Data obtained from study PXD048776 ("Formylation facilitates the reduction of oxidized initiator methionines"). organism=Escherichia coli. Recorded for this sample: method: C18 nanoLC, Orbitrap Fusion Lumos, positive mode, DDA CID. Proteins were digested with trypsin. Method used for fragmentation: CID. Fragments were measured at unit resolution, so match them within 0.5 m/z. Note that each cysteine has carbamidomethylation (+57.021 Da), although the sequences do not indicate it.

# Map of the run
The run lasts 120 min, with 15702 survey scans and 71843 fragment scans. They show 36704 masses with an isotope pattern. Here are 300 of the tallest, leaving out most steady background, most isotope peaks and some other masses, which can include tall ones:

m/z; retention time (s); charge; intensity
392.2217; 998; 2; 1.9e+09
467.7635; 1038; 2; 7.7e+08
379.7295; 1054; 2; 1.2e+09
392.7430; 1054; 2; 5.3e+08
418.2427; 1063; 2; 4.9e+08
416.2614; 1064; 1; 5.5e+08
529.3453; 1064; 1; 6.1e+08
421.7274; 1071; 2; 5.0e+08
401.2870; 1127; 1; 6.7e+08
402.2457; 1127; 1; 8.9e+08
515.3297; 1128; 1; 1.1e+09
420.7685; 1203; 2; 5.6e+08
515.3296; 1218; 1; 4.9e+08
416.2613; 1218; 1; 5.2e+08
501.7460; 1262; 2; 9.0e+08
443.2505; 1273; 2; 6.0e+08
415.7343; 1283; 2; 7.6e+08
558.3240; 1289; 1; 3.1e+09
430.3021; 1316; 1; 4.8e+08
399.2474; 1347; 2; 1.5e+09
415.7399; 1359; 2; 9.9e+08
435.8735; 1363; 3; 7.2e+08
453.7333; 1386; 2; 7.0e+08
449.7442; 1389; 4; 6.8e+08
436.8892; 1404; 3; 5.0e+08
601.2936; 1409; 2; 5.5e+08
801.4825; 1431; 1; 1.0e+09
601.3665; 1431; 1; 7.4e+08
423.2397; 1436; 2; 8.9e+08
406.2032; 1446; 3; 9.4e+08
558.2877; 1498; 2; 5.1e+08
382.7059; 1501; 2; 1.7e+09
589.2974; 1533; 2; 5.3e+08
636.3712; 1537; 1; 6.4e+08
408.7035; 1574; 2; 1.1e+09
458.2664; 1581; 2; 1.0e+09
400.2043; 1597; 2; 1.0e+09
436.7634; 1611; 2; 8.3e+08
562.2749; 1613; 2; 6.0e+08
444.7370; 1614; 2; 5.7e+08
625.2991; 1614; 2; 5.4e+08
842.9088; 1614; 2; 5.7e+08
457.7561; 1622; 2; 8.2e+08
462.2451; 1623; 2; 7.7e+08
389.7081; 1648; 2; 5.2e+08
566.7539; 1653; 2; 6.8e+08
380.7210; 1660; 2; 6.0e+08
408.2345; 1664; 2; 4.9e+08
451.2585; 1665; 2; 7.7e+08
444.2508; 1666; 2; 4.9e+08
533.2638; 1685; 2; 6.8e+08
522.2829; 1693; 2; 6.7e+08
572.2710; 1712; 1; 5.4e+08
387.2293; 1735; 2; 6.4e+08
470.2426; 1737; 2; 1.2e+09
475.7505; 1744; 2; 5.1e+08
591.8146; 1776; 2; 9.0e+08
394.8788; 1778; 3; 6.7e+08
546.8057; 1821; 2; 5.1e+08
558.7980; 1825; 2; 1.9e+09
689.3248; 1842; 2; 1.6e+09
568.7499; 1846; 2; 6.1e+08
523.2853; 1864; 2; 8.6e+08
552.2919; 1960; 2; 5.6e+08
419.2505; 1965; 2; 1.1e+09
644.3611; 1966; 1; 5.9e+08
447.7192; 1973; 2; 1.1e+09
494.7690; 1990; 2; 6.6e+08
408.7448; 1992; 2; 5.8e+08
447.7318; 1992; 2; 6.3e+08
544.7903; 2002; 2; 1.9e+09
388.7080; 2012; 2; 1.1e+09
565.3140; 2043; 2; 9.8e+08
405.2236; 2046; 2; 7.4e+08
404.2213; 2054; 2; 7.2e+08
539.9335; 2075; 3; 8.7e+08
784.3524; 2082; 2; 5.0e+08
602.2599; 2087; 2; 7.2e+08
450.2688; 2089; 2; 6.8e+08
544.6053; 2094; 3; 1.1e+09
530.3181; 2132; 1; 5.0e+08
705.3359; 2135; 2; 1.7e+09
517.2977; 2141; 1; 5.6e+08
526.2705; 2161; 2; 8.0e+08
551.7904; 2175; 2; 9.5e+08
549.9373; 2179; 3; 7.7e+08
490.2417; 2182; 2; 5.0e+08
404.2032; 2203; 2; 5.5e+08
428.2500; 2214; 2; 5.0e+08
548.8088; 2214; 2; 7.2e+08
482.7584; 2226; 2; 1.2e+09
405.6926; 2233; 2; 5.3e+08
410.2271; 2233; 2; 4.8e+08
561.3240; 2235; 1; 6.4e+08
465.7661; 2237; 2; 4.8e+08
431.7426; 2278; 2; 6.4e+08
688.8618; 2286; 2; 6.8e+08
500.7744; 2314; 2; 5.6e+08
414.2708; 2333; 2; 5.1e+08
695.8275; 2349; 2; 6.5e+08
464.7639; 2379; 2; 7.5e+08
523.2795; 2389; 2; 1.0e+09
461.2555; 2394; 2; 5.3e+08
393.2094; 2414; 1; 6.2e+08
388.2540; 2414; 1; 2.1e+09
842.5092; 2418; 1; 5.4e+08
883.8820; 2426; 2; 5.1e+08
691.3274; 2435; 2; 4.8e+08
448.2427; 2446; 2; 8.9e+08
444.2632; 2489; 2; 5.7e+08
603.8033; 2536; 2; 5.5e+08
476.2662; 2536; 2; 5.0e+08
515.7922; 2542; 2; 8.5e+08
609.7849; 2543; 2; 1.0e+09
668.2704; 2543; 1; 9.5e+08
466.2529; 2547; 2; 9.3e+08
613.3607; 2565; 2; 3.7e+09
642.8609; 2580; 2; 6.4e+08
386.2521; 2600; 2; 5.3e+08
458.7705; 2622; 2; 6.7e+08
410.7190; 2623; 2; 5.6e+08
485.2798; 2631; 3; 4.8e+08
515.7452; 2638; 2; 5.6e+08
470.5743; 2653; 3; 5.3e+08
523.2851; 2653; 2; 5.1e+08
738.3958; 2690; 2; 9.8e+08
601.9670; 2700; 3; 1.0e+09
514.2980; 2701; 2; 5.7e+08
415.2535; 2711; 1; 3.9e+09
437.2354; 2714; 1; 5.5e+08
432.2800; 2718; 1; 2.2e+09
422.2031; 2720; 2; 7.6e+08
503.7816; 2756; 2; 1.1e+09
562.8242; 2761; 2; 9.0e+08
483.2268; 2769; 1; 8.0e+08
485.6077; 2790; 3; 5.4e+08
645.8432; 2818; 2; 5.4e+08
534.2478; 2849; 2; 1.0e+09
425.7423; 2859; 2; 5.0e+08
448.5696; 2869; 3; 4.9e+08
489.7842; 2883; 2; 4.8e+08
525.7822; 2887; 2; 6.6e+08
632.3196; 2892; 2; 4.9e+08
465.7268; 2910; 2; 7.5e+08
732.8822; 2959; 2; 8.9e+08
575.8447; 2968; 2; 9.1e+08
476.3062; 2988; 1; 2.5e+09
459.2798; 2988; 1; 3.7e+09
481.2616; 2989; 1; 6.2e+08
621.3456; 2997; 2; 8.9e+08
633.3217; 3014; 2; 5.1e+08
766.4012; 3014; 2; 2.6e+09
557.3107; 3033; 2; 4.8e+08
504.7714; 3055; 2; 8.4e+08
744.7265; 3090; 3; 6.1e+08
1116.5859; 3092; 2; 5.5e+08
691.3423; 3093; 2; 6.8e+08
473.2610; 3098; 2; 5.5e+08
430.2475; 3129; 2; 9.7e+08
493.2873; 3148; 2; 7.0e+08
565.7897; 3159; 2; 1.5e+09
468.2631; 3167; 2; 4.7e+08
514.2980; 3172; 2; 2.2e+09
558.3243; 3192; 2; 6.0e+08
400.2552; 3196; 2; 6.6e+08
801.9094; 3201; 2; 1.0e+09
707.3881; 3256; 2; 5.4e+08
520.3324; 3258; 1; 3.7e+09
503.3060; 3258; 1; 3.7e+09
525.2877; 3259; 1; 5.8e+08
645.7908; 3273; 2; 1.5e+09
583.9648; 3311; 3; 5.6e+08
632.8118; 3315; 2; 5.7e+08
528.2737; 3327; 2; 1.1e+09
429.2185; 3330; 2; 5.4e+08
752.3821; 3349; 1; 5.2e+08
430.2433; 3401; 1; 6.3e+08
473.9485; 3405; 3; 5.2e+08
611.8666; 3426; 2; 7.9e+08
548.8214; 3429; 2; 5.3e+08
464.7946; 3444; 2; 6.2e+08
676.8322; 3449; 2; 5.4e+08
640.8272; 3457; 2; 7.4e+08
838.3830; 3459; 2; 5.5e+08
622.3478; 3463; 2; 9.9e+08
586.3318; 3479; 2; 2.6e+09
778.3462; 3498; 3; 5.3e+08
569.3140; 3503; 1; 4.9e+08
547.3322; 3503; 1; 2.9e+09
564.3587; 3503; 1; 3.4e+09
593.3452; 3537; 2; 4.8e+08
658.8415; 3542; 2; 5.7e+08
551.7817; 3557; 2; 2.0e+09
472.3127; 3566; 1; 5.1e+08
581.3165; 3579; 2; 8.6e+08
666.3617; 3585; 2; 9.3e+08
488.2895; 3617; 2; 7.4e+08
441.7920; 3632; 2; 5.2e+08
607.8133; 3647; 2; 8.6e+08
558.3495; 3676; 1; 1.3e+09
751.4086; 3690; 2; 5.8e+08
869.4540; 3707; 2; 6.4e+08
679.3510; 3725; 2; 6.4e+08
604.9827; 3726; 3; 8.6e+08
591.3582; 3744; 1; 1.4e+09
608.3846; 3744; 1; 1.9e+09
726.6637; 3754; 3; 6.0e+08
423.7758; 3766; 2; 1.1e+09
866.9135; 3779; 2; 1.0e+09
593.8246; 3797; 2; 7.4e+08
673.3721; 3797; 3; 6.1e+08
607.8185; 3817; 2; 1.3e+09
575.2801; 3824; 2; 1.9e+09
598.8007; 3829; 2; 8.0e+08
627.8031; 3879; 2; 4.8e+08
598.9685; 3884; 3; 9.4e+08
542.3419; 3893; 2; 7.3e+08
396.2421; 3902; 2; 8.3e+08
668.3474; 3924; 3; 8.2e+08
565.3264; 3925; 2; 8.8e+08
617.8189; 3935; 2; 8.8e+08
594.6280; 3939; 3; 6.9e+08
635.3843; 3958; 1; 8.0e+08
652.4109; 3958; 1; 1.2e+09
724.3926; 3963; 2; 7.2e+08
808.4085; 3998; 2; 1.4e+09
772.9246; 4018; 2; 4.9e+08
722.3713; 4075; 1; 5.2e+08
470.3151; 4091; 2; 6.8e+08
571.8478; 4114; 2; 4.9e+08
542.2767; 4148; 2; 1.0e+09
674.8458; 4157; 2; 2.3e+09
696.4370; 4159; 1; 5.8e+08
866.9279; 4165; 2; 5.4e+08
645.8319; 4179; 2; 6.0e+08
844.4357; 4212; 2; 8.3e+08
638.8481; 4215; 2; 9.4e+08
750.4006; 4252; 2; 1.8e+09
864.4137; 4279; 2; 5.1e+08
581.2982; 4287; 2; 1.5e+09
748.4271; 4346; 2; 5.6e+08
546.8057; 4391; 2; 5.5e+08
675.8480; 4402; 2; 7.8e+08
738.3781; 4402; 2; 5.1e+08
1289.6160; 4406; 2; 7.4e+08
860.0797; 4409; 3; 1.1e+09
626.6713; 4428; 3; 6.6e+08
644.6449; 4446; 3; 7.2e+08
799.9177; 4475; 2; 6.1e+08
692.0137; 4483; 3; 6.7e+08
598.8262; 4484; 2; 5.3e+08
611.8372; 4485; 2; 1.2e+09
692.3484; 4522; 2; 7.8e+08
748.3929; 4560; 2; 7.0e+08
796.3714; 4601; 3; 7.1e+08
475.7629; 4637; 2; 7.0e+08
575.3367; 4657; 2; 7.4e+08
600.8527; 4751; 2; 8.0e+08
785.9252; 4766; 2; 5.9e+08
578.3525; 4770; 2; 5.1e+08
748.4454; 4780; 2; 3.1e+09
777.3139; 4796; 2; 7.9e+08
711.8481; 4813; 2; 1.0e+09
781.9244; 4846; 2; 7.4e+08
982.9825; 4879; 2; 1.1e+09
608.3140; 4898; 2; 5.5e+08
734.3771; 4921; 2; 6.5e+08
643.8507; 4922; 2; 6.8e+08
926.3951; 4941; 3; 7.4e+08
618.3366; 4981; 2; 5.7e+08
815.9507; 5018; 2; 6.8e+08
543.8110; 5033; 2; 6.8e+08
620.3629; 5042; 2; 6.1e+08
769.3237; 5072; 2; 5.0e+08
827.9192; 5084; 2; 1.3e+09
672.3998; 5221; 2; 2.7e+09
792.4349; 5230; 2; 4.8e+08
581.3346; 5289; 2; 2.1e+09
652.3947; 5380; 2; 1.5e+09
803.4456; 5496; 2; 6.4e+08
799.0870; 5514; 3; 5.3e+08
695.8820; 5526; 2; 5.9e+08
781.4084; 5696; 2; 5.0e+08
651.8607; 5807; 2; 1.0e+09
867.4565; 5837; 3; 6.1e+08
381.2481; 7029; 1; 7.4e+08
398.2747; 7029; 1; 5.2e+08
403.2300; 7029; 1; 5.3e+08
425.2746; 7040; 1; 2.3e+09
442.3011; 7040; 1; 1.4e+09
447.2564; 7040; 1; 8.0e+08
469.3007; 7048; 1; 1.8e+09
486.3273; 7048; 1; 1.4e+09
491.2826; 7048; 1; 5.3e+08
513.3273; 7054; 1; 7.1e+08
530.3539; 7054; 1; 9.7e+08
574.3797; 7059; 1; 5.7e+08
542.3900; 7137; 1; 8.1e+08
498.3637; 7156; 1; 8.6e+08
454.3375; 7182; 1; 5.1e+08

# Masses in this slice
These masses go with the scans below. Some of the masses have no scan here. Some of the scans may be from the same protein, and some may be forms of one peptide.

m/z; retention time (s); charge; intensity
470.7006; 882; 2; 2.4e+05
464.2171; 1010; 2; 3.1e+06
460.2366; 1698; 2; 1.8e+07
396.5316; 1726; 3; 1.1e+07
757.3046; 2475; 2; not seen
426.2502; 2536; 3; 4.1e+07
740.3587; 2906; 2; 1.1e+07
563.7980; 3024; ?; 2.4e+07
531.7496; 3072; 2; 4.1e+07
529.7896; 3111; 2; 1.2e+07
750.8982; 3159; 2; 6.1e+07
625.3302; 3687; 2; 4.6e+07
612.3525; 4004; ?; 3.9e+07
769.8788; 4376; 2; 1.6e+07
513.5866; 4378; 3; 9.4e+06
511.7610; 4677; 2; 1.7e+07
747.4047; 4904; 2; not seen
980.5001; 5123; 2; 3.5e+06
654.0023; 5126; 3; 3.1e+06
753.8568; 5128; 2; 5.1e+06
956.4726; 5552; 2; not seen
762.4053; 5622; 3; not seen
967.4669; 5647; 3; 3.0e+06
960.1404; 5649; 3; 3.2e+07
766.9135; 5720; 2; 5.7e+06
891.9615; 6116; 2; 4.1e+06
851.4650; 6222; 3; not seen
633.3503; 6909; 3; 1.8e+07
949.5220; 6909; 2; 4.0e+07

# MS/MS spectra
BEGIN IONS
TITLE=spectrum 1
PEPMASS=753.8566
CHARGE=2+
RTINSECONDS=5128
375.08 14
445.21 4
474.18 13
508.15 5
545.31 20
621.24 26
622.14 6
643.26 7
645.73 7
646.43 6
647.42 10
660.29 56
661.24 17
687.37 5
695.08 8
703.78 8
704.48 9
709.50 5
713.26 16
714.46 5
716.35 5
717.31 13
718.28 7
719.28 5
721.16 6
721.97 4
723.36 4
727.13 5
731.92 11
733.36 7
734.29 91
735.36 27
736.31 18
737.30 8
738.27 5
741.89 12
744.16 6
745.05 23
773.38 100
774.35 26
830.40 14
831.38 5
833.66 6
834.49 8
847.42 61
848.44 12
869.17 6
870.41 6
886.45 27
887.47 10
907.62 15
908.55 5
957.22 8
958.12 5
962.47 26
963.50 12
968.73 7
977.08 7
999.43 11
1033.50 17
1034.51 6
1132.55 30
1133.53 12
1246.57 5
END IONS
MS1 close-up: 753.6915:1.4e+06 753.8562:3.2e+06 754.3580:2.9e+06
Candidate: NDDYLILDAVNNQ
Reliability: 0.99
Explained peaks:
y_3	375.08
y_4	474.18
y_5	545.31
y_6	660.29
y_7	773.38
y_8	886.45
y_9	999.43
b_4	508.15
b_5	621.24
b_6	734.29
b_7	847.42
b_8	962.47
b_9	1033.50
b_10	1132.55
b_11	1246.57
y_6-NH3	643.26
b_6-H2O	716.35
b_6-NH3	717.31
b_7-NH3	830.40
parent-H2O++	745.05
b_5 isotope	622.14
y_6 isotope	661.24
b_6-NH3 isotope	718.28
b_6 isotope	735.36
y_7 isotope	774.35
b_7-NH3 isotope	831.38
b_7 isotope	848.44
y_8 isotope	887.47
b_8 isotope	963.50
b_9 isotope	1034.51
b_10 isotope	1133.53

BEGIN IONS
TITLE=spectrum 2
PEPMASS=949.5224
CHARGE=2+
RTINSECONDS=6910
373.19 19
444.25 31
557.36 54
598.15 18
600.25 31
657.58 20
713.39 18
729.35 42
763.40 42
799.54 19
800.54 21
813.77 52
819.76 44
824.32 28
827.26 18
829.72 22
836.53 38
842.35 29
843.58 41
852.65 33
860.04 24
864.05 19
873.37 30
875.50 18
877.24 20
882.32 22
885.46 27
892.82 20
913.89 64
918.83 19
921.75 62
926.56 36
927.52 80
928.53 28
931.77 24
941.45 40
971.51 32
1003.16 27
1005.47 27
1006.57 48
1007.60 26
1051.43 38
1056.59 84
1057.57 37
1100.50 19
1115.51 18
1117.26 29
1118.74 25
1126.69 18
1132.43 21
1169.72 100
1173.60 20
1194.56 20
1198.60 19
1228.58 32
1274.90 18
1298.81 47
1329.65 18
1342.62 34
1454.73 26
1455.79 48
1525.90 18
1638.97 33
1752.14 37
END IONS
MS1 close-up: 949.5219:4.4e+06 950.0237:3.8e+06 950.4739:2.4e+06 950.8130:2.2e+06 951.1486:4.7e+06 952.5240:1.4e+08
Candidate: LLEDEELEQEIIALIK
Reliability: 0.99
Explained peaks:
y_3	373.19
y_4	444.25
y_5	557.36
y_7	799.54
y_8	927.52
y_9	1056.59
y_10	1169.72
y_11	1298.81
y_14++	836.53
b_5	600.25
b_6	729.35
b_7	842.35
b_8	971.51
b_10	1228.58
b_12	1454.73
b_14	1638.97
b_7-H2O	824.32
b_13 or y_13-NH3	1525.90
y_8 isotope	928.53
y_9 isotope	1057.57

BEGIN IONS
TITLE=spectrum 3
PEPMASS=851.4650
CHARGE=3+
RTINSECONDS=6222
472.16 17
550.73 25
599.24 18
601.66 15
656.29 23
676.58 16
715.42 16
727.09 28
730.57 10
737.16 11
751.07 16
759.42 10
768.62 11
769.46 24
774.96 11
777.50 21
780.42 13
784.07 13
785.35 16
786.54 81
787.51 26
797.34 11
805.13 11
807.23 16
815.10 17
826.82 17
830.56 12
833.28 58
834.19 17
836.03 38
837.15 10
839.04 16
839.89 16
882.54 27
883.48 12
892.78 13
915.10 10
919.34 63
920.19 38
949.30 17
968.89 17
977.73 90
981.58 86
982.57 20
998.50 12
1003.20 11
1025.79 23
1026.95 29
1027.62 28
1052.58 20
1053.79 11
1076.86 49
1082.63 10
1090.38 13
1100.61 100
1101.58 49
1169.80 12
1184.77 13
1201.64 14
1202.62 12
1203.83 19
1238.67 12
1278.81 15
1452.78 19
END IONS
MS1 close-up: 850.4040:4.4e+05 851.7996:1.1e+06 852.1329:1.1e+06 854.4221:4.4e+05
Candidate: AIQDEVILVAADLTPSETAQLNLK
Reliability: 0.99
Explained peaks:
y_7	787.51
y_10	1100.61
y_11	1201.64
y_13++	715.42
y_14++	751.07
y_15++	786.54
y_16++	836.03
y_17++	892.78
y_18++	949.30
y_19++	998.50
y_22++	1184.77
b_6	656.29
b_7	769.46
b_8	882.54
b_9	981.58
b_10	1052.58
b_12	1238.67
b_13++	676.58
b_14	1452.78
b_14++	727.09
b_21++	1090.38
b_23++	1203.83
y_10-H2O	1082.63
b_9 isotope	982.57
y_10 isotope	1101.58
y_11 isotope	1202.62

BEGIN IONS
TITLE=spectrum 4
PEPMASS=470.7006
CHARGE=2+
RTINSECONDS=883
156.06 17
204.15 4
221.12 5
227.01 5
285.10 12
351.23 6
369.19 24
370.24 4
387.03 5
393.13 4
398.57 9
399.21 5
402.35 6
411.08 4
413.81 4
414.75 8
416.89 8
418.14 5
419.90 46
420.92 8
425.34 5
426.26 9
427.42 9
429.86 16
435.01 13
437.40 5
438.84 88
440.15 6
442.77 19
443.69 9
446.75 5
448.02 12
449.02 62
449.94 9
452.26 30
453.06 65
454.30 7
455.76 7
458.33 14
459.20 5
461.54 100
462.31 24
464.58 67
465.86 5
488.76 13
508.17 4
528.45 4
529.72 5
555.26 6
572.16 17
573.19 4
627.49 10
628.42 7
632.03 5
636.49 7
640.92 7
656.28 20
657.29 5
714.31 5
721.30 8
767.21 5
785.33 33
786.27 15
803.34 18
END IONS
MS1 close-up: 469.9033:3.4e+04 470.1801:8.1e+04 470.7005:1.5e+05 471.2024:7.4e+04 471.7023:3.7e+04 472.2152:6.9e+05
Candidate: HM(+15.99)TADAAAH
Reliability: 0.99
Explained peaks:
y_1	156.06
y_4	369.19
y_6	555.26
y_7	656.28
y_8	803.34
b_2	285.10
b_5	572.16
b_7	714.31
b_8	785.33
y_4-H2O	351.23
parent-H2O++	461.54
y_4 isotope	370.24
b_5 isotope	573.19
y_7 isotope	657.29
b_8 isotope	786.27

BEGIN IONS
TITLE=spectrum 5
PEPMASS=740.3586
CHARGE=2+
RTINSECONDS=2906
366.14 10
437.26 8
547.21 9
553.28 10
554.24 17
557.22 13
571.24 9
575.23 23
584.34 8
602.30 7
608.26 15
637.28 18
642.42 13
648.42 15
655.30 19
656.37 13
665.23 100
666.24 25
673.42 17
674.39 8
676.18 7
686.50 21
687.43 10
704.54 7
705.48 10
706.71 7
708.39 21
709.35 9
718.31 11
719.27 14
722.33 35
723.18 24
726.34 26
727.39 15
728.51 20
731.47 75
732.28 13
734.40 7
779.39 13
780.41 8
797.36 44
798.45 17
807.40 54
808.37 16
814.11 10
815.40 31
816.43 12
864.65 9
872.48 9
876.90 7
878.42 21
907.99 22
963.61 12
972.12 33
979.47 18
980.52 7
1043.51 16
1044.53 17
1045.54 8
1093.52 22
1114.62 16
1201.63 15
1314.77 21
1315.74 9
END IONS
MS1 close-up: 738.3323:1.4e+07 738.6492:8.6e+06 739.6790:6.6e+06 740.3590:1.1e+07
Candidate: SLSVNTAAAGGNASLM(+15.99)
Reliability: 0.99
Explained peaks:
y_3	366.14
y_4	437.26
y_6	608.26
y_7	665.23
y_9	807.40
y_10	878.42
y_11	979.47
y_12	1093.52
b_6	602.30
b_7	673.42
b_9	815.40
b_10	872.48
b_12	1043.51
b_13	1114.62
b_14	1201.63
b_15	1314.77
y_8-H2O	718.31
b_6-H2O	584.34
b_7-H2O	655.30
b_8-H2O	726.34
b_9-H2O	797.36
parent-H2O++	731.47
y_7 isotope	666.24
b_7 isotope	674.39
y_9 isotope	808.37
b_9 isotope	816.43
y_11 isotope	980.52
b_15 isotope	1315.74

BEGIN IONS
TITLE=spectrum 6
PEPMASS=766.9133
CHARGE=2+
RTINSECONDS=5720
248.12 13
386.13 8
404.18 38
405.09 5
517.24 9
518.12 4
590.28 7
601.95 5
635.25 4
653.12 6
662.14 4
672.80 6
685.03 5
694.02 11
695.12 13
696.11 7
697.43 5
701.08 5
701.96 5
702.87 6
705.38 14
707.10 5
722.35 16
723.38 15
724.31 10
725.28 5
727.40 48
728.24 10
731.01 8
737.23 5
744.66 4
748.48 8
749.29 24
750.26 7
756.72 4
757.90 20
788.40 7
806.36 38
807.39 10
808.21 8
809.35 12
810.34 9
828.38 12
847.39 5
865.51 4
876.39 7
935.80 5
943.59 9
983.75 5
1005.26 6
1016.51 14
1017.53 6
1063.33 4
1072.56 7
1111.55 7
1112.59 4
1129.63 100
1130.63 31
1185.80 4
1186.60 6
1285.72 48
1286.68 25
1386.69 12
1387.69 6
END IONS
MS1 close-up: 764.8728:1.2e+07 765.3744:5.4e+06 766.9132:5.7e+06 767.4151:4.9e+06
Candidate: FVTLEDTPLIGVTQ
Reliability: 0.99
Explained peaks:
y_2	248.12
y_4	404.18
y_5	517.24
y_7	727.40
y_8	828.38
y_9	943.59
y_10	1072.56
y_12	1286.68
b_5	590.28
b_6	705.38
b_7	806.36
b_9	1016.51
b_10	1129.63
b_11	1186.60
b_12	1285.72
b_13	1386.69
y_4-H2O	386.13
b_7-H2O	788.40
b_10-H2O	1111.55
parent-H2O++	757.90
y_4 isotope	405.09
y_5 isotope	518.12
y_7 isotope	728.24
b_7 isotope	807.39
b_9 isotope	1017.53
b_10 isotope	1130.63
b_13 isotope	1387.69

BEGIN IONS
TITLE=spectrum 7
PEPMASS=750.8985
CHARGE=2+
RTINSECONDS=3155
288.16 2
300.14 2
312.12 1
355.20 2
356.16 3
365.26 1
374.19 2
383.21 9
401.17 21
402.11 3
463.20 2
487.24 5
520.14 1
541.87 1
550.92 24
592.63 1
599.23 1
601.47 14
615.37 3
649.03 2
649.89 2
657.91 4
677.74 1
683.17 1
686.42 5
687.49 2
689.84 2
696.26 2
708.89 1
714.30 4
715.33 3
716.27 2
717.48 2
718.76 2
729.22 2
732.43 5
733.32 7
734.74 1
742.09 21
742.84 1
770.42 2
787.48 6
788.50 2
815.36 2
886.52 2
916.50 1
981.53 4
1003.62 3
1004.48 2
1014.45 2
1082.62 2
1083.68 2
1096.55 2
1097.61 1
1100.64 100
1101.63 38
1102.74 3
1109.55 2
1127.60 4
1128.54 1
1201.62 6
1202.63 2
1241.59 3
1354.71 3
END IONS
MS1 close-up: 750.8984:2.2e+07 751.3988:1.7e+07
Relative to scan 3, the neutral mass is about 1051.59 Da lighter. Recurring here: scan 3's y_7, y_10 and y_11. Moved by the same mass: that scan's b_14 to 401.17 (b_4 here).
Candidate: ADLTPSETAQLNLK
Reliability: 0.99
Explained peaks:
y_3	374.19
y_4	487.24
y_5	615.37
y_6	686.42
y_7	787.48
y_9	1003.62
y_10	1100.64
y_10++	550.92
y_11	1201.62
y_11++	601.47
y_12++	657.91
b_3	300.14
b_4	401.17
b_7	714.30
b_8	815.36
b_10	1014.45
b_11	1127.60
b_12	1241.59
b_13	1354.71
y_3-H2O	356.16
y_10-NH3	1083.68
b_4-H2O	383.21
b_7-H2O	696.26
parent-H2O++	742.09
b_4 isotope	402.11
y_6 isotope	687.49
y_7 isotope	788.50
y_9 isotope	1004.48
y_10 isotope	1101.63
b_11 isotope	1128.54
y_11 isotope	1202.63

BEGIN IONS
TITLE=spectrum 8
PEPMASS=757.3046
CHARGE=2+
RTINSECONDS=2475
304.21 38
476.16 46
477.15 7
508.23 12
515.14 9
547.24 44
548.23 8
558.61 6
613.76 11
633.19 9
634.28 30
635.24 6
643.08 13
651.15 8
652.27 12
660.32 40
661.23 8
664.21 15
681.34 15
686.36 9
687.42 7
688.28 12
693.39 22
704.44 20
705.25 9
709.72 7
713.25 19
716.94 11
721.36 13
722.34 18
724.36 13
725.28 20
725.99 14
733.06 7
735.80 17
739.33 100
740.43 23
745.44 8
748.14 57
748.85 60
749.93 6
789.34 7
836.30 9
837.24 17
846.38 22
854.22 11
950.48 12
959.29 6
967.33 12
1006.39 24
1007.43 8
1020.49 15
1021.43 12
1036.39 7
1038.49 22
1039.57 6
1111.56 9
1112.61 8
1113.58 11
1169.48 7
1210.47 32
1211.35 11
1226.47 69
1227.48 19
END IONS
Candidate: WTGM(+31.99)CGELAGDER
Reliability: 0.90
Explained peaks:
y_2	304.21
y_4	476.16
y_5	547.24
y_6	660.32
y_7	789.34
y_8	846.38
y_9	1006.39
y_10	1169.48
y_11	1226.47
y_11++	613.76
y_12++	664.21
b_4	508.23
b_6	725.28
b_7	854.22
b_8	967.33
b_9	1038.49
b_11	1210.47
b_5-NH3	651.15
b_7-H2O	836.30
b_9-H2O	1020.49
parent-H2O++	748.14
y_4 isotope	477.15
y_5 isotope	548.23
y_6 isotope	661.23
y_9 isotope	1007.43
b_9-H2O isotope	1021.43
b_9 isotope	1039.57
b_11 isotope	1211.35
y_11 isotope	1227.48

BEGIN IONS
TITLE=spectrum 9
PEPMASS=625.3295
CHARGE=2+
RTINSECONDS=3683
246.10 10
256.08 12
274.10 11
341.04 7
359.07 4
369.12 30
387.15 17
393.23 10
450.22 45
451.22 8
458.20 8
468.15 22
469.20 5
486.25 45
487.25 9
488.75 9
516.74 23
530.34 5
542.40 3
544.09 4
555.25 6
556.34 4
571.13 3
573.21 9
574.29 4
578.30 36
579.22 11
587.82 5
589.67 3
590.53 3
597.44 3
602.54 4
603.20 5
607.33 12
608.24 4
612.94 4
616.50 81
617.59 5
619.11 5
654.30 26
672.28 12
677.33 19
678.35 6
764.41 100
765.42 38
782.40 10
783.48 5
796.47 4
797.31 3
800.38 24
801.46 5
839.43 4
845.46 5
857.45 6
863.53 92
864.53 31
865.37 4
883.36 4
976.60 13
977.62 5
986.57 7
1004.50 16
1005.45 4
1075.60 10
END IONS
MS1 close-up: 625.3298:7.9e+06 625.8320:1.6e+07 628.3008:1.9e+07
Candidate: DGTIVSVQGFAR
Reliability: 0.99
Explained peaks:
y_3	393.23
y_4	450.22
y_5	578.30
y_6	677.33
y_7	764.41
y_8	863.53
y_9	976.60
y_9++	488.75
b_3	274.10
b_4	387.15
b_5	486.25
b_6	573.21
b_7	672.28
b_8	800.38
b_9	857.45
b_10	1004.50
b_11	1075.60
y_8-H2O	845.46
b_3-H2O	256.08
b_4-H2O	369.12
b_5-H2O	468.15
b_6-H2O	555.25
b_7-H2O	654.30
b_8-H2O	782.40
b_9-H2O	839.43
b_10-H2O	986.57
a_5	458.20
y_2 or a_3	246.10
parent-H2O++	616.50
y_4 isotope	451.22
b_5 isotope	487.25
b_6 isotope	574.29
y_5 isotope	579.22
y_6 isotope	678.35
y_7 isotope	765.42
b_8 isotope	801.46
y_8 isotope	864.53
y_9 isotope	977.62
b_10 isotope	1005.45

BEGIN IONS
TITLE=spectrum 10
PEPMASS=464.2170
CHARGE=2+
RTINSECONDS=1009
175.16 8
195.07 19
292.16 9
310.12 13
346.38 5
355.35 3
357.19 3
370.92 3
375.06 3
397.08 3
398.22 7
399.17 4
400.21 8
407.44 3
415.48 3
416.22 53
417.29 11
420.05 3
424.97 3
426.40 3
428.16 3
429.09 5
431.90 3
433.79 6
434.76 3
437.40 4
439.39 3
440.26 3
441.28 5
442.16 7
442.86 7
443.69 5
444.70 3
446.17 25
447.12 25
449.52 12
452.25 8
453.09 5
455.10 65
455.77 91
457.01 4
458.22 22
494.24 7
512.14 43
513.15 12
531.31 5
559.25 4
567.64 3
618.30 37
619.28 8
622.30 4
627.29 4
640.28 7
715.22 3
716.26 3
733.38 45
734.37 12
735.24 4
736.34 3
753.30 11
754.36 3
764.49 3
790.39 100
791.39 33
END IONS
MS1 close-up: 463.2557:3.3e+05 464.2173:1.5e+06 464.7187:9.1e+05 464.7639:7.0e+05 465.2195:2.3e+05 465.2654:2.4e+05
Candidate: HGDSDQLR
Reliability: 0.99
Explained peaks:
y_1	175.16
y_3	416.22
y_4	531.31
y_5	618.30
y_6	733.38
y_7	790.39
b_2	195.07
b_3	310.12
b_4	397.08
b_5	512.14
b_6	640.28
b_7	753.30
y_3-H2O	398.22
b_3-H2O	292.16
b_5-H2O	494.24
b_6-H2O	622.30
parent-H2O++	455.10
y_3 isotope	417.29
b_5 isotope	513.15
y_5 isotope	619.28
y_6 isotope	734.37
b_7 isotope	754.36
y_7 isotope	791.39

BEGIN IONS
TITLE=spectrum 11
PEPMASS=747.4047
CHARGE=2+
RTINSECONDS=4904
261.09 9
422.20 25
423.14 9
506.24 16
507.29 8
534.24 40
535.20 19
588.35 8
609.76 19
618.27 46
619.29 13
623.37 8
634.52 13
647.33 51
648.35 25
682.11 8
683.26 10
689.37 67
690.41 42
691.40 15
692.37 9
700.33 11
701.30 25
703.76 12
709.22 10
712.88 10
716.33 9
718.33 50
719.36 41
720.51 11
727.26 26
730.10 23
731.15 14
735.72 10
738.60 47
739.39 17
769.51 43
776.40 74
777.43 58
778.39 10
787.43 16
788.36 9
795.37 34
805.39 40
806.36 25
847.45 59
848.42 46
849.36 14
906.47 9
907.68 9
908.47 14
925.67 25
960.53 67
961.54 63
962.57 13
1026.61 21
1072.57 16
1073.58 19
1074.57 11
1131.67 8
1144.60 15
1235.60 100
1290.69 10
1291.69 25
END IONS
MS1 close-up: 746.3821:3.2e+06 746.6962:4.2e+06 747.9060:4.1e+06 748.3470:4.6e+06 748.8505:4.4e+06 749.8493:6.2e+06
Candidate: M(+31.99)ISGILASPGIAFGK
Reliability: 0.80
Next best: something else (confidence 0.20)
Explained peaks:
y_4	422.20
y_7	689.37
y_8	776.40
y_9	847.45
y_10	960.53
y_11	1073.58
b_5	534.24
b_6	647.33
b_7	718.33
b_8	805.39
b_11	1072.57
b_13	1290.69
b_7-H2O	700.33
b_8-H2O	787.43
a_5	506.24
parent-H2O++	738.60
y_4 isotope	423.14
b_6 isotope	648.35
b_8-H2O isotope	788.36
b_8 isotope	806.36
y_11 isotope	1074.57

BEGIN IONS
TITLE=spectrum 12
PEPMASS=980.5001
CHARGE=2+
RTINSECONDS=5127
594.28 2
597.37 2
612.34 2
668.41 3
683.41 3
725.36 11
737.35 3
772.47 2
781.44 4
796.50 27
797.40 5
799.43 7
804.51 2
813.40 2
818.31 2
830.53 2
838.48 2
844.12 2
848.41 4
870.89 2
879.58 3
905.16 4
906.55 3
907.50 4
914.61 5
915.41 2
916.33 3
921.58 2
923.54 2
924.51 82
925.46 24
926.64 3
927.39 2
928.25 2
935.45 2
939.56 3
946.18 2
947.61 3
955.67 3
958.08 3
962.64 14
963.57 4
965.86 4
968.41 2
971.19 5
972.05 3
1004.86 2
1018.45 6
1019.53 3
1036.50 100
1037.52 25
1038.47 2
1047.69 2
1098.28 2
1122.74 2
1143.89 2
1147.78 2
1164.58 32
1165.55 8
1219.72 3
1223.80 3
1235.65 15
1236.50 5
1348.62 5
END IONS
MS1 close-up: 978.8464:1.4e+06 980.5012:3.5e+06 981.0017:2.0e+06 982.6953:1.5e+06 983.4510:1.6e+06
Candidate: VLAEQALAQPTTDELM(+15.99)TL
Reliability: 0.90
Explained peaks:
y_6	737.35
y_7	838.48
y_8	939.56
y_9	1036.50
y_10	1164.58
y_11	1235.65
y_12	1348.62
b_6	612.34
b_7	725.36
b_8	796.50
b_9	924.51
b_11	1122.74
b_12	1223.80
y_9-H2O	1018.45
b_6-H2O	594.28
b_9-H2O	906.55
b_9-NH3	907.50
b_8 isotope	797.40
b_9 isotope	925.46
y_9-H2O isotope	1019.53
y_9 isotope	1037.52
y_10 isotope	1165.55
y_11 isotope	1236.50

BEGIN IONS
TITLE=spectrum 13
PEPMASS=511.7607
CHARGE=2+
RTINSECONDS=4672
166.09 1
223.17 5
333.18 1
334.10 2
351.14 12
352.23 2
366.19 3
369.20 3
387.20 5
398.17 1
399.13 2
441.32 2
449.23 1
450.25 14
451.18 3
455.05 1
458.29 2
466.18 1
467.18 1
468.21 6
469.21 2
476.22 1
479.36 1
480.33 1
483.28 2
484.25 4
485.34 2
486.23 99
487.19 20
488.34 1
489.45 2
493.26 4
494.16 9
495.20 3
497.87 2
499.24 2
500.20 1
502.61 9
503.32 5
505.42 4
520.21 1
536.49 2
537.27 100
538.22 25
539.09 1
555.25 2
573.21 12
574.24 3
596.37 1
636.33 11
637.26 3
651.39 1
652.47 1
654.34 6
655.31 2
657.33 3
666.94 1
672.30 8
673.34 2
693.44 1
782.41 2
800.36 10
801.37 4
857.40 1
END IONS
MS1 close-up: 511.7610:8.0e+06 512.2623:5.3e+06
Against scan 9, the neutral mass is about 227.14 Da lighter. The peaks in common include scan 9's b_4, b_5, b_6, b_7 and b_8. Moved by the same mass: that scan's y_4 to 223.17 (y_2 here), y_5 to 351.14 (y_3 here), y_6 to 450.25 (y_4 here), y_7 to 537.27 (y_5 here), y_8 to 636.33 (y_6 here).
Candidate: DGTIVSVQGF
Reliability: 0.99
Explained peaks:
y_2	223.17
y_3	351.14
y_4	450.25
y_5	537.27
y_6	636.33
b_4	387.20
b_5	486.23
b_6	573.21
b_7	672.30
b_8	800.36
b_4-H2O	369.20
b_5-H2O	468.21
b_6-H2O	555.25
b_7-H2O	654.34
a_5	458.29
parent-H2O++	502.61
y_3 isotope	352.23
y_4 isotope	451.18
b_5-H2O isotope	469.21
b_5 isotope	487.19
y_5 isotope	538.22
b_6 isotope	574.24
y_6 isotope	637.26
b_7-H2O isotope	655.31
b_7 isotope	673.34
b_8 isotope	801.37

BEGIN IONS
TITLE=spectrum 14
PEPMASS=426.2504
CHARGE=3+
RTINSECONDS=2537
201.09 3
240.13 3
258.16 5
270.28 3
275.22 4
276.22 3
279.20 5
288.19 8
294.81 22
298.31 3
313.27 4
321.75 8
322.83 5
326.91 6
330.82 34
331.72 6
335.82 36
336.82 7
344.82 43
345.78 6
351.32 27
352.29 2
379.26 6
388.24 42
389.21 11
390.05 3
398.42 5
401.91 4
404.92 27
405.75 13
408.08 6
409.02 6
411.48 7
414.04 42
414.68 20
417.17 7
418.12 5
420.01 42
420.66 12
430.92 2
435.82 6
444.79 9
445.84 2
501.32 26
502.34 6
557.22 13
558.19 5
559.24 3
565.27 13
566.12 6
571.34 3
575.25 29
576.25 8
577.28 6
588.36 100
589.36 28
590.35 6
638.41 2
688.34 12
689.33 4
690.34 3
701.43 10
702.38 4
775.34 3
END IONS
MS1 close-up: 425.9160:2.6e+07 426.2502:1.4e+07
Candidate: M(+15.99)KPTTISLLQK via the M+1 peak
Reliability: 0.90
Explained peaks:
y_2	275.22
y_3	388.24
y_4	501.32
y_5	588.36
y_5++	294.81
y_6	701.43
y_6++	351.32
b_5	575.25
b_5++	288.19
b_6	688.34
b_6++	344.82
b_7	775.34
b_8++	444.79
b_5-H2O	557.22
b_6-H2O++	335.82
b_10++ or y_10++	565.27
parent-H2O+++	420.01
y_3 isotope	389.21
y_4 isotope	502.34
b_5-H2O isotope	558.19
b_5 isotope	576.25
y_5 isotope	589.36
b_6 isotope	689.33
y_6 isotope	702.38

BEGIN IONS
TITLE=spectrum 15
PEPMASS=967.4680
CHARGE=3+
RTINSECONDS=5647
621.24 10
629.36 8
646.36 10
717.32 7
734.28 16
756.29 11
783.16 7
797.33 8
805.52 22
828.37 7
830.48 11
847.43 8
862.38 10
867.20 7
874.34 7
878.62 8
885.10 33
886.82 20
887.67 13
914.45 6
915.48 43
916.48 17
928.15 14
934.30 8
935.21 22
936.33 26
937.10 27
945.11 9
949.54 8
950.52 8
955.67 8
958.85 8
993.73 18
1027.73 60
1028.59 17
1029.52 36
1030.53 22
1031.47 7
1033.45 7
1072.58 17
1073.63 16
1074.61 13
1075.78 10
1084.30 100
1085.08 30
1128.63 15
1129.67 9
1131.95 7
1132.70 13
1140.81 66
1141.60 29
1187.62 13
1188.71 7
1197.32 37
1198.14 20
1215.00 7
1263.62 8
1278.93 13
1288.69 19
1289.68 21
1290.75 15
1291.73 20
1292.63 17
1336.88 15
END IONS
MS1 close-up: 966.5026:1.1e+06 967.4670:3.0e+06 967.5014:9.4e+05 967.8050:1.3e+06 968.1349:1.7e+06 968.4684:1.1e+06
Candidate: none found

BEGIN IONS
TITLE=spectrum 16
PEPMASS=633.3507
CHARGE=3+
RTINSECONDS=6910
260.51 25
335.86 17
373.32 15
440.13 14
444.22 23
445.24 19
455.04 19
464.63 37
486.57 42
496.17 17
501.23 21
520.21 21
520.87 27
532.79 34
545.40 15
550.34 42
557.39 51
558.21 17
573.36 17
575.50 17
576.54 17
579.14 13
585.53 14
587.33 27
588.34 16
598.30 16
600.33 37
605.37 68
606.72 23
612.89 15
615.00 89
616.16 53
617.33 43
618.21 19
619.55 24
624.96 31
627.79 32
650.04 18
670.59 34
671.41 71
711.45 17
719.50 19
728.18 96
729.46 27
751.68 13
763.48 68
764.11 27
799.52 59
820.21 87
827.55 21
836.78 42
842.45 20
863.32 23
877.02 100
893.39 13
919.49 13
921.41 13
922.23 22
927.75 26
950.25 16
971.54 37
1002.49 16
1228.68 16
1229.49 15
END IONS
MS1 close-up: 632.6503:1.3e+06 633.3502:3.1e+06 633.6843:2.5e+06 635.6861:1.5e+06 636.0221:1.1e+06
Same neutral mass as scan 2, at another charge and at about the same time. The peaks in common include that scan's b_8, b_10, y_3, y_4, y_5, y_7, y_8 and y_14++.
Candidate: LLEDEELEQEIIALIK
Reliability: 0.99
Explained peaks:
y_3	373.32
y_4	444.22
y_5	557.39
y_6	670.59
y_6++	335.86
y_7	799.52
y_8	927.75
y_8++	464.63
y_10++	585.53
y_11++	650.04
y_14++	836.78
y_15++	893.39
b_5	600.33
b_6	729.46
b_7	842.45
b_8	971.54
b_8++	486.57
b_9++	550.34
b_10	1228.68
b_10++	615.00
b_11++	671.41
b_12++	728.18
b_13++	763.48
b_14++	820.21
b_6-H2O	711.45
parent-H2O+++	627.79
y_5 isotope	558.21
b_10 isotope	1229.49

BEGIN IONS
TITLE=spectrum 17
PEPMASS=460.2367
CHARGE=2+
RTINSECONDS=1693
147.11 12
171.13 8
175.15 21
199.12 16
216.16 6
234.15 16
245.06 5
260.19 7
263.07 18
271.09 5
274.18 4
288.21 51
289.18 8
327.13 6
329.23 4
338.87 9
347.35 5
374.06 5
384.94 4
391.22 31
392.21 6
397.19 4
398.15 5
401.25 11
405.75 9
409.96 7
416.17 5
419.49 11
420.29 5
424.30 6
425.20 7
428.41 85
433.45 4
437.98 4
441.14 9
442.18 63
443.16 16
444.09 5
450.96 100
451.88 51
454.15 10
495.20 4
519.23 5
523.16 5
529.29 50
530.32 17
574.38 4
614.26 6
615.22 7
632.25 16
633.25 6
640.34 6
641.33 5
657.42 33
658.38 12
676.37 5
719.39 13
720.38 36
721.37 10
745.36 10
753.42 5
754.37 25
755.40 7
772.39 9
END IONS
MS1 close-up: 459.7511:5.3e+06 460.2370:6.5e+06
Candidate: M(+15.99)DQAGIIR
Reliability: 0.99
Explained peaks:
y_1	175.15
y_2	288.21
y_3	401.25
y_5	529.29
y_6	657.42
y_6++	329.23
y_7	772.39
b_2	263.07
b_3	391.22
b_5	519.23
b_6	632.25
b_7	745.36
y_6-NH3	640.34
b_2-H2O	245.06
b_3-NH3	374.06
b_6-H2O	614.26
b_6-NH3	615.22
parent-H2O++	450.96
b_3 isotope	392.21
y_5 isotope	530.32
b_6 isotope	633.25
y_6 isotope	658.38

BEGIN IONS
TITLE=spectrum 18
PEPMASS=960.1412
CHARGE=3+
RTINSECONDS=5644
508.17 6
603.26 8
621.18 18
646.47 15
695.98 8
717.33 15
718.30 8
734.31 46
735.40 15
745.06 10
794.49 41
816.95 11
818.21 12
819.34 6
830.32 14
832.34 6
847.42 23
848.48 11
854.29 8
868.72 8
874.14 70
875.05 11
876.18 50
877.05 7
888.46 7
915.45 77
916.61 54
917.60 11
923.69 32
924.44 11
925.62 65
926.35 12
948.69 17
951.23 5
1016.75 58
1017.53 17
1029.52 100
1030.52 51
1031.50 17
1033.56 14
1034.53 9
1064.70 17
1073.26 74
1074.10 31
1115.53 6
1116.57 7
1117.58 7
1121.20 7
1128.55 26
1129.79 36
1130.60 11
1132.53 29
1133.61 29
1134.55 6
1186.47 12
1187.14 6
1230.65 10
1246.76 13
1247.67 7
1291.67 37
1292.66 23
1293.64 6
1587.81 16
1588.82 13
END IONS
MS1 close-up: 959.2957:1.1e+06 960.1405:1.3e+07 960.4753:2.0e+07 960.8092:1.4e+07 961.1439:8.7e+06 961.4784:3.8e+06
Relative to scan 1, this peptide measures about 1371.70 Da heavier. Shared peaks include that scan's b_4, b_5, b_6, b_7, b_9 and b_10.
Candidate: NDDYLILDAVNNQVYVNPTNEVIDK
Reliability: 0.99
Explained peaks:
y_6	717.33
y_8	915.45
y_9	1029.52
y_10	1128.55
y_11	1291.67
y_11++	646.47
y_12++	695.98
y_14++	816.95
y_15++	874.14
y_16++	923.69
y_18++	1016.75
y_19++	1073.26
y_20++	1129.79
y_21++	1186.47
b_4	508.17
b_5	621.18
b_6	734.31
b_7	847.42
b_9	1033.56
b_10	1132.53
b_13++	745.06
b_14	1587.81
b_14++	794.49
b_15++	876.18
b_16++	925.62
b_7-NH3	830.32
b_10-NH3	1115.53
y_6 isotope	718.30
b_6 isotope	735.40
b_7 isotope	848.48
y_8 isotope	916.61
y_9 isotope	1030.52
b_9 isotope	1034.53
y_11 isotope	1292.66
b_14 isotope	1588.82

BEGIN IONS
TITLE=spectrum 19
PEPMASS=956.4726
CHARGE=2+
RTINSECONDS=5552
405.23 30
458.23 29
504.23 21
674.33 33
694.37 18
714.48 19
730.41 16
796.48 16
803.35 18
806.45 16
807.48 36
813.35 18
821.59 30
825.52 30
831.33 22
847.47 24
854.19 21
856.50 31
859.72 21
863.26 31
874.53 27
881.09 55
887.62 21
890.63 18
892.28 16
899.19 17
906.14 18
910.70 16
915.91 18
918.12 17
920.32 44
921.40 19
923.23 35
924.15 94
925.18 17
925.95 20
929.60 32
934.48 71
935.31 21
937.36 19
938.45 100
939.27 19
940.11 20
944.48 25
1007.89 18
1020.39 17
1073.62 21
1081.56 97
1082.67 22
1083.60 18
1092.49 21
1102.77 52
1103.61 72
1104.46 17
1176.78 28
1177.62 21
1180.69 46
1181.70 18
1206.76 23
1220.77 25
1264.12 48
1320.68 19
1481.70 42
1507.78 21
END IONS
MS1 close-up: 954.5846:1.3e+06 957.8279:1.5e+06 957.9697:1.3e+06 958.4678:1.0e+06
Candidate: VTTEN(+0.98)GEVFLM(+15.99)GLVTER
Reliability: 0.95
Explained peaks:
y_3	405.23
y_4	504.23
y_6	674.33
y_7	821.59
y_8	934.48
y_9	1081.56
y_10	1180.69
y_13	1481.70
y_15++	856.50
b_8	831.33
b_14	1507.78
b_8-H2O	813.35
a_8 or y_7-H2O	803.35
y_8 isotope	935.31
y_9 isotope	1082.67
y_10 isotope	1181.70

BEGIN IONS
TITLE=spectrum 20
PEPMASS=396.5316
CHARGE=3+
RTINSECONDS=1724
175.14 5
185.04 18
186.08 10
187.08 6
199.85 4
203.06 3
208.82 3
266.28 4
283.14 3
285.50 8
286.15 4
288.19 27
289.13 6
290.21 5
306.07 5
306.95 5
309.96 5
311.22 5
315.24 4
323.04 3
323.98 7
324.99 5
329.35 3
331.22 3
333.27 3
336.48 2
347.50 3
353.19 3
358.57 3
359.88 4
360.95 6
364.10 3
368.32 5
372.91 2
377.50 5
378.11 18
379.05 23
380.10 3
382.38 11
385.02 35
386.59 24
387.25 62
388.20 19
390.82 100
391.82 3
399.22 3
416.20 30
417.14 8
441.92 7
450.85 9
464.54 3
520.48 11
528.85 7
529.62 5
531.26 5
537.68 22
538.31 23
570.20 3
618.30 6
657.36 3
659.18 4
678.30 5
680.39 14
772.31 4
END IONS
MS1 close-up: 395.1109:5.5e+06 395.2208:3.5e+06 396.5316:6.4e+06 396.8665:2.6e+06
Against scan 10, the neutral mass is about 260.15 Da heavier. Shared peaks include scan 10's y_1, y_3, y_4 and y_5. Shifted by that mass: that scan's b_3 to 570.20 (b_5 here), b_4 to 657.36 (b_6 here), b_5 to 772.31 (b_7 here).
Candidate: IFHGDSDQLR
Reliability: 0.99
Explained peaks:
y_1	175.14
y_2	288.19
y_3	416.20
y_4	531.26
y_5	618.30
y_9++	537.68
b_5	570.20
b_5++	285.50
b_6	657.36
b_7	772.31
b_8++	450.85
b_7++ or y_7-H2O++	386.59
parent-H2O+++	390.82
y_3 isotope	417.14

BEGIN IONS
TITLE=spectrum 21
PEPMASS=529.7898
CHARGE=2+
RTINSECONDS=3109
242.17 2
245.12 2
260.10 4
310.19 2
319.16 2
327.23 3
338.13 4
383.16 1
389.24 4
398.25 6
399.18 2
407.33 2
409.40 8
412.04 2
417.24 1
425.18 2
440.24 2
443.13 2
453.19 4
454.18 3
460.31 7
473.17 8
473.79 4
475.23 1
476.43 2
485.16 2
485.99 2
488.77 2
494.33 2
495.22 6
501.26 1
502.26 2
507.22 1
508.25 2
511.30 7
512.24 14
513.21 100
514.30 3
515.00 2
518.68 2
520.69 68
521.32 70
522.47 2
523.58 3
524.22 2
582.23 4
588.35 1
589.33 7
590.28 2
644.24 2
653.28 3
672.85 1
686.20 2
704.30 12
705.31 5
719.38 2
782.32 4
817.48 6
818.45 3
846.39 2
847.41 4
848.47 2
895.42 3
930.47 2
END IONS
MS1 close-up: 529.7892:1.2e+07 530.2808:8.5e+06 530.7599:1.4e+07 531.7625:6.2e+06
Candidate: QLLDEAELK
Reliability: 0.99
Explained peaks:
y_2	260.10
y_3	389.24
y_4	460.31
y_5	589.33
y_6	704.30
y_7	817.48
y_7++	409.40
b_3-NH3	338.13
b_4-NH3	453.19
b_5-NH3	582.23
b_6-NH3	653.28
b_7-NH3	782.32
b_8-NH3	895.42
a_3	327.23
parent-H2O++	520.69
y_5 isotope	590.28
y_6 isotope	705.31
y_7 isotope	818.45

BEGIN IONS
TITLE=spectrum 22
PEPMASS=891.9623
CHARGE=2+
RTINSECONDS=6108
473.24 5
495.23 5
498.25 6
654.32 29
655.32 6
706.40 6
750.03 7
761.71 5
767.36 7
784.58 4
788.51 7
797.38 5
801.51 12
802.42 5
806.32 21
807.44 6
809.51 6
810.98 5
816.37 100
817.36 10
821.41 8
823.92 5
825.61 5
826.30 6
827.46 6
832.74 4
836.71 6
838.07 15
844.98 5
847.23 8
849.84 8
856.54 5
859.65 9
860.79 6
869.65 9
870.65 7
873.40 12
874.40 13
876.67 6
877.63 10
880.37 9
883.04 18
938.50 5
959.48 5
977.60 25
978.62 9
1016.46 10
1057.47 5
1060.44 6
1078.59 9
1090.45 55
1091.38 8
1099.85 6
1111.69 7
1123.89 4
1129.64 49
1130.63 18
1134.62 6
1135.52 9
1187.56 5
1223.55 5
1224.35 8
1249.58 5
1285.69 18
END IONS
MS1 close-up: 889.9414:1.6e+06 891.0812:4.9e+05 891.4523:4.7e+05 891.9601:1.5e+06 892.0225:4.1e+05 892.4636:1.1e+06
Compared with scan 6, the neutral mass is about 250.10 Da heavier. Recurring here: that scan's b_7, b_9, b_10 and b_12. Shifted by that mass: scan 6's y_2 to 498.25 (y_4 here), y_4 to 654.32 (y_6 here), y_5 to 767.36 (y_7 here), y_7 to 977.60 (y_9 here), y_8 to 1078.59 (y_10 here).
Candidate: FVTLEDTPLIGVTQSY
Reliability: 0.90
Explained peaks:
y_4	498.25
y_6	654.32
y_7	767.36
y_8	880.37
y_9	977.60
y_10	1078.59
b_7	806.32
b_9	1016.46
b_10	1129.64
b_12	1285.69
y_9-H2O	959.48
b_7-H2O	788.51
b_10-H2O	1111.69
parent-H2O++	883.04
y_6 isotope	655.32
b_7 isotope	807.44
y_9 isotope	978.62
b_10 isotope	1130.63

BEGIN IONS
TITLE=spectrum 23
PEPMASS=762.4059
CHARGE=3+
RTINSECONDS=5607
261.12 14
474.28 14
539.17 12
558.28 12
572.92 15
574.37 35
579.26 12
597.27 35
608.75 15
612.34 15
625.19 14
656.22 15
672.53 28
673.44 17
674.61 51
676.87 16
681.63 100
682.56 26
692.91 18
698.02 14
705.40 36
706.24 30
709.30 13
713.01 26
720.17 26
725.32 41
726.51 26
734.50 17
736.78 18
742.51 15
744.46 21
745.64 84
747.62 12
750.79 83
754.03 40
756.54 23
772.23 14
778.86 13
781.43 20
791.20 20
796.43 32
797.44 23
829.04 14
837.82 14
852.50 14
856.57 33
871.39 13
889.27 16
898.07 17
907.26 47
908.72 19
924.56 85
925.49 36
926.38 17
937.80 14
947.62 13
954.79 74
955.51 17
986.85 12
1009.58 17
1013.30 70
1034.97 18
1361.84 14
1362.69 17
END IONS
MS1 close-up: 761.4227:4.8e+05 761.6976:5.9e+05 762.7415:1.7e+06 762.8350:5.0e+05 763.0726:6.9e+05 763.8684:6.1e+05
Compared with scan 12, this peptide measures about 325.21 Da heavier. The peaks in common include that scan's b_6, b_8 and b_9. Moved by the same mass: that scan's y_9 to 1361.84 (y_12 here).
Candidate: VLAEQALAQPTTDELMTLVNK
Reliability: 0.90
Explained peaks:
y_2	261.12
y_5	574.37
y_6	705.40
y_8	947.62
y_8++	474.28
y_12	1361.84
y_12++	681.63
y_13++	745.64
y_15++	837.82
b_6	612.34
b_8	796.43
b_9	924.56
b_14++	734.50
b_15++	791.20
b_16++	856.57
b_17++	907.26
b_19++	1013.30
y_12-H2O++	672.53
b_17-H2O++	898.07
b_18-H2O++	954.79
b_7 or b_14-H2O++	725.32
parent-H2O+++	756.54
b_9 isotope	925.49

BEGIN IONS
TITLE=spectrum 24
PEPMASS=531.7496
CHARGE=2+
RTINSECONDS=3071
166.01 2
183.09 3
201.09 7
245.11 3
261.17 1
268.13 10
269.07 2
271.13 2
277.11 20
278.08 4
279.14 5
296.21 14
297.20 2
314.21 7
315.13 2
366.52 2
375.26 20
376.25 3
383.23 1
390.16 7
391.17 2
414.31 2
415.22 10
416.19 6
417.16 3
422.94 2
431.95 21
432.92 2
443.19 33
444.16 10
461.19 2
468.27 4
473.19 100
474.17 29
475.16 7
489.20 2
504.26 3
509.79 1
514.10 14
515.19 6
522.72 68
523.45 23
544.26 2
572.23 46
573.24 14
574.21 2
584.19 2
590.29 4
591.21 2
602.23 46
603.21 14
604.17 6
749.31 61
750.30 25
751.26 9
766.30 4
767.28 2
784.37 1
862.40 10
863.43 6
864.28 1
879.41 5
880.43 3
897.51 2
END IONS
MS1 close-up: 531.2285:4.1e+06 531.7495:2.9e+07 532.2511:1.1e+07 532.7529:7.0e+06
Candidate: EAIFEGHIM(+15.99)
Reliability: 0.99
Explained peaks:
y_1	166.01
y_2	279.14
y_3	416.19
y_4	473.19
y_5	602.23
y_6	749.31
y_6++	375.26
y_7	862.40
y_7++	431.95
b_2	201.09
b_3	314.21
b_4	461.19
b_5	590.29
b_7	784.37
b_8	897.51
b_2-H2O	183.09
b_3-H2O	296.21
b_4-H2O	443.19
b_5-H2O	572.23
b_7-H2O	766.30
b_8-H2O	879.41
parent-H2O++	522.72
b_4-H2O isotope	444.16
y_4 isotope	474.17
b_5-H2O isotope	573.24
b_5 isotope	591.21
y_5 isotope	603.21
y_6 isotope	750.30
b_7-H2O isotope	767.28
y_7 isotope	863.43
b_8-H2O isotope	880.43

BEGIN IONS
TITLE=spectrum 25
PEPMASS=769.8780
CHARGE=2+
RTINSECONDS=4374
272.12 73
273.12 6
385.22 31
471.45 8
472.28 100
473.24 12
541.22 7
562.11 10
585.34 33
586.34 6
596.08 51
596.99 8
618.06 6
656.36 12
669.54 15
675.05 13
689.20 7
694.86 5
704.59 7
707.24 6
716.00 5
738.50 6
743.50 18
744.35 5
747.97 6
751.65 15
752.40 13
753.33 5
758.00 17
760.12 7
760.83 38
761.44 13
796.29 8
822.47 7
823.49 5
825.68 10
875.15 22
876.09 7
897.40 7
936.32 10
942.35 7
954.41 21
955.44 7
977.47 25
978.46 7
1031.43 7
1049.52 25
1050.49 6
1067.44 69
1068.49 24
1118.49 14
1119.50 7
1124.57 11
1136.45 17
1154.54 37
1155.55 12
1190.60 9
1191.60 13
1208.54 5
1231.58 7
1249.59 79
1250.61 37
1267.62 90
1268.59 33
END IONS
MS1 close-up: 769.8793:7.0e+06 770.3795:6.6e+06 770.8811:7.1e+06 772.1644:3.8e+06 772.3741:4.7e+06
Candidate: GLDEFSM(+15.99)SAISIPR
Reliability: 0.99
Explained peaks:
y_2	272.12
y_3	385.22
y_4	472.28
y_5	585.34
y_6	656.36
y_7	743.50
y_9	977.47
y_10	1124.57
b_5	562.11
b_7	796.29
b_9	954.41
b_10	1067.44
b_11	1154.54
b_12	1267.62
b_9-H2O	936.32
b_10-H2O	1049.52
b_11-H2O	1136.45
b_12-H2O	1249.59
parent-H2O++	760.83
y_4 isotope	473.24
y_5 isotope	586.34
y_7 isotope	744.35
b_9 isotope	955.44
y_9 isotope	978.46
b_10-H2O isotope	1050.49
b_10 isotope	1068.49
b_11 isotope	1155.55
b_12-H2O isotope	1250.61
b_12 isotope	1268.59

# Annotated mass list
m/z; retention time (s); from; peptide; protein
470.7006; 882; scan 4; HM(+15.99)TADAAAH; ptsI
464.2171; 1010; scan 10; HGDSDQLR; putA
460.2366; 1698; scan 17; M(+15.99)DQAGIIR; rob
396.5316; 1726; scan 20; IFHGDSDQLR; putA
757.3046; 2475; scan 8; WTGM(+31.99)CGELAGDER; ptsI
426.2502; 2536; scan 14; M(+15.99)KPTTISLLQK via the M+1 peak; panB
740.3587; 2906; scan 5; SLSVNTAAAGGNASLM(+15.99); putA
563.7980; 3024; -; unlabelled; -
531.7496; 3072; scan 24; EAIFEGHIM(+15.99); ptsI
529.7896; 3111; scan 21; QLLDEAELK; rdgC
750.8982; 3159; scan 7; ADLTPSETAQLNLK; ptsI
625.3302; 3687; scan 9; DGTIVSVQGFAR; putA
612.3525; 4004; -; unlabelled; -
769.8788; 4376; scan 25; GLDEFSM(+15.99)SAISIPR; ptsI
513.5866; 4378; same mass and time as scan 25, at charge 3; GLDEFSM(+15.99)SAISIPR; ptsI
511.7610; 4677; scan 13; DGTIVSVQGF; putA
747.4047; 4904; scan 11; M(+31.99)ISGILASPGIAFGK (uncertain); ptsI, if the peptide is right
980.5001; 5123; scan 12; VLAEQALAQPTTDELM(+15.99)TL; ptsI
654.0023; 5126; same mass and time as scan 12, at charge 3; VLAEQALAQPTTDELM(+15.99)TL; ptsI
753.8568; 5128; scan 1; NDDYLILDAVNNQ; ptsI
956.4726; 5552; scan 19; VTTEN(+0.98)GEVFLM(+15.99)GLVTER; dolP
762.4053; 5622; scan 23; VLAEQALAQPTTDELMTLVNK; ptsI
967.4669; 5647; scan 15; unlabelled; -
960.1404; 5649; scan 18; NDDYLILDAVNNQVYVNPTNEVIDK; ptsI
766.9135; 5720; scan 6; FVTLEDTPLIGVTQ; rob
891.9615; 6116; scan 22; FVTLEDTPLIGVTQSY; rob
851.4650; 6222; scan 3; AIQDEVILVAADLTPSETAQLNLK; ptsI
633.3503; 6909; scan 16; LLEDEELEQEIIALIK; ptsI
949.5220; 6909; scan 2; LLEDEELEQEIIALIK; ptsI

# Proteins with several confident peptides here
- Scans 1, 2, 3, 4, 7, 8, 12, 16, 18, 23, 24 and 25: 11 peptides of Phosphoenolpyruvate-protein phosphotransferase (ptsI, P08839). These scans cover residues 70-94, 97-105, 151-174, 214-238, 498-510, 519-532 and 547-567 of its 575 residues. Scan 11 may belong here too.
- Scans 5, 9, 10, 13 and 20: 5 peptides of Bifunctional protein PutA (putA, P09546). These scans cover residues 1257-1266, 1276-1287 and 1302-1317 of its 1320 residues.
- Scans 6, 17 and 22: 3 peptides of Right origin-binding protein (rob, P0ACI1). These scans cover residues 1-8 and 130-145 of its 289 residues.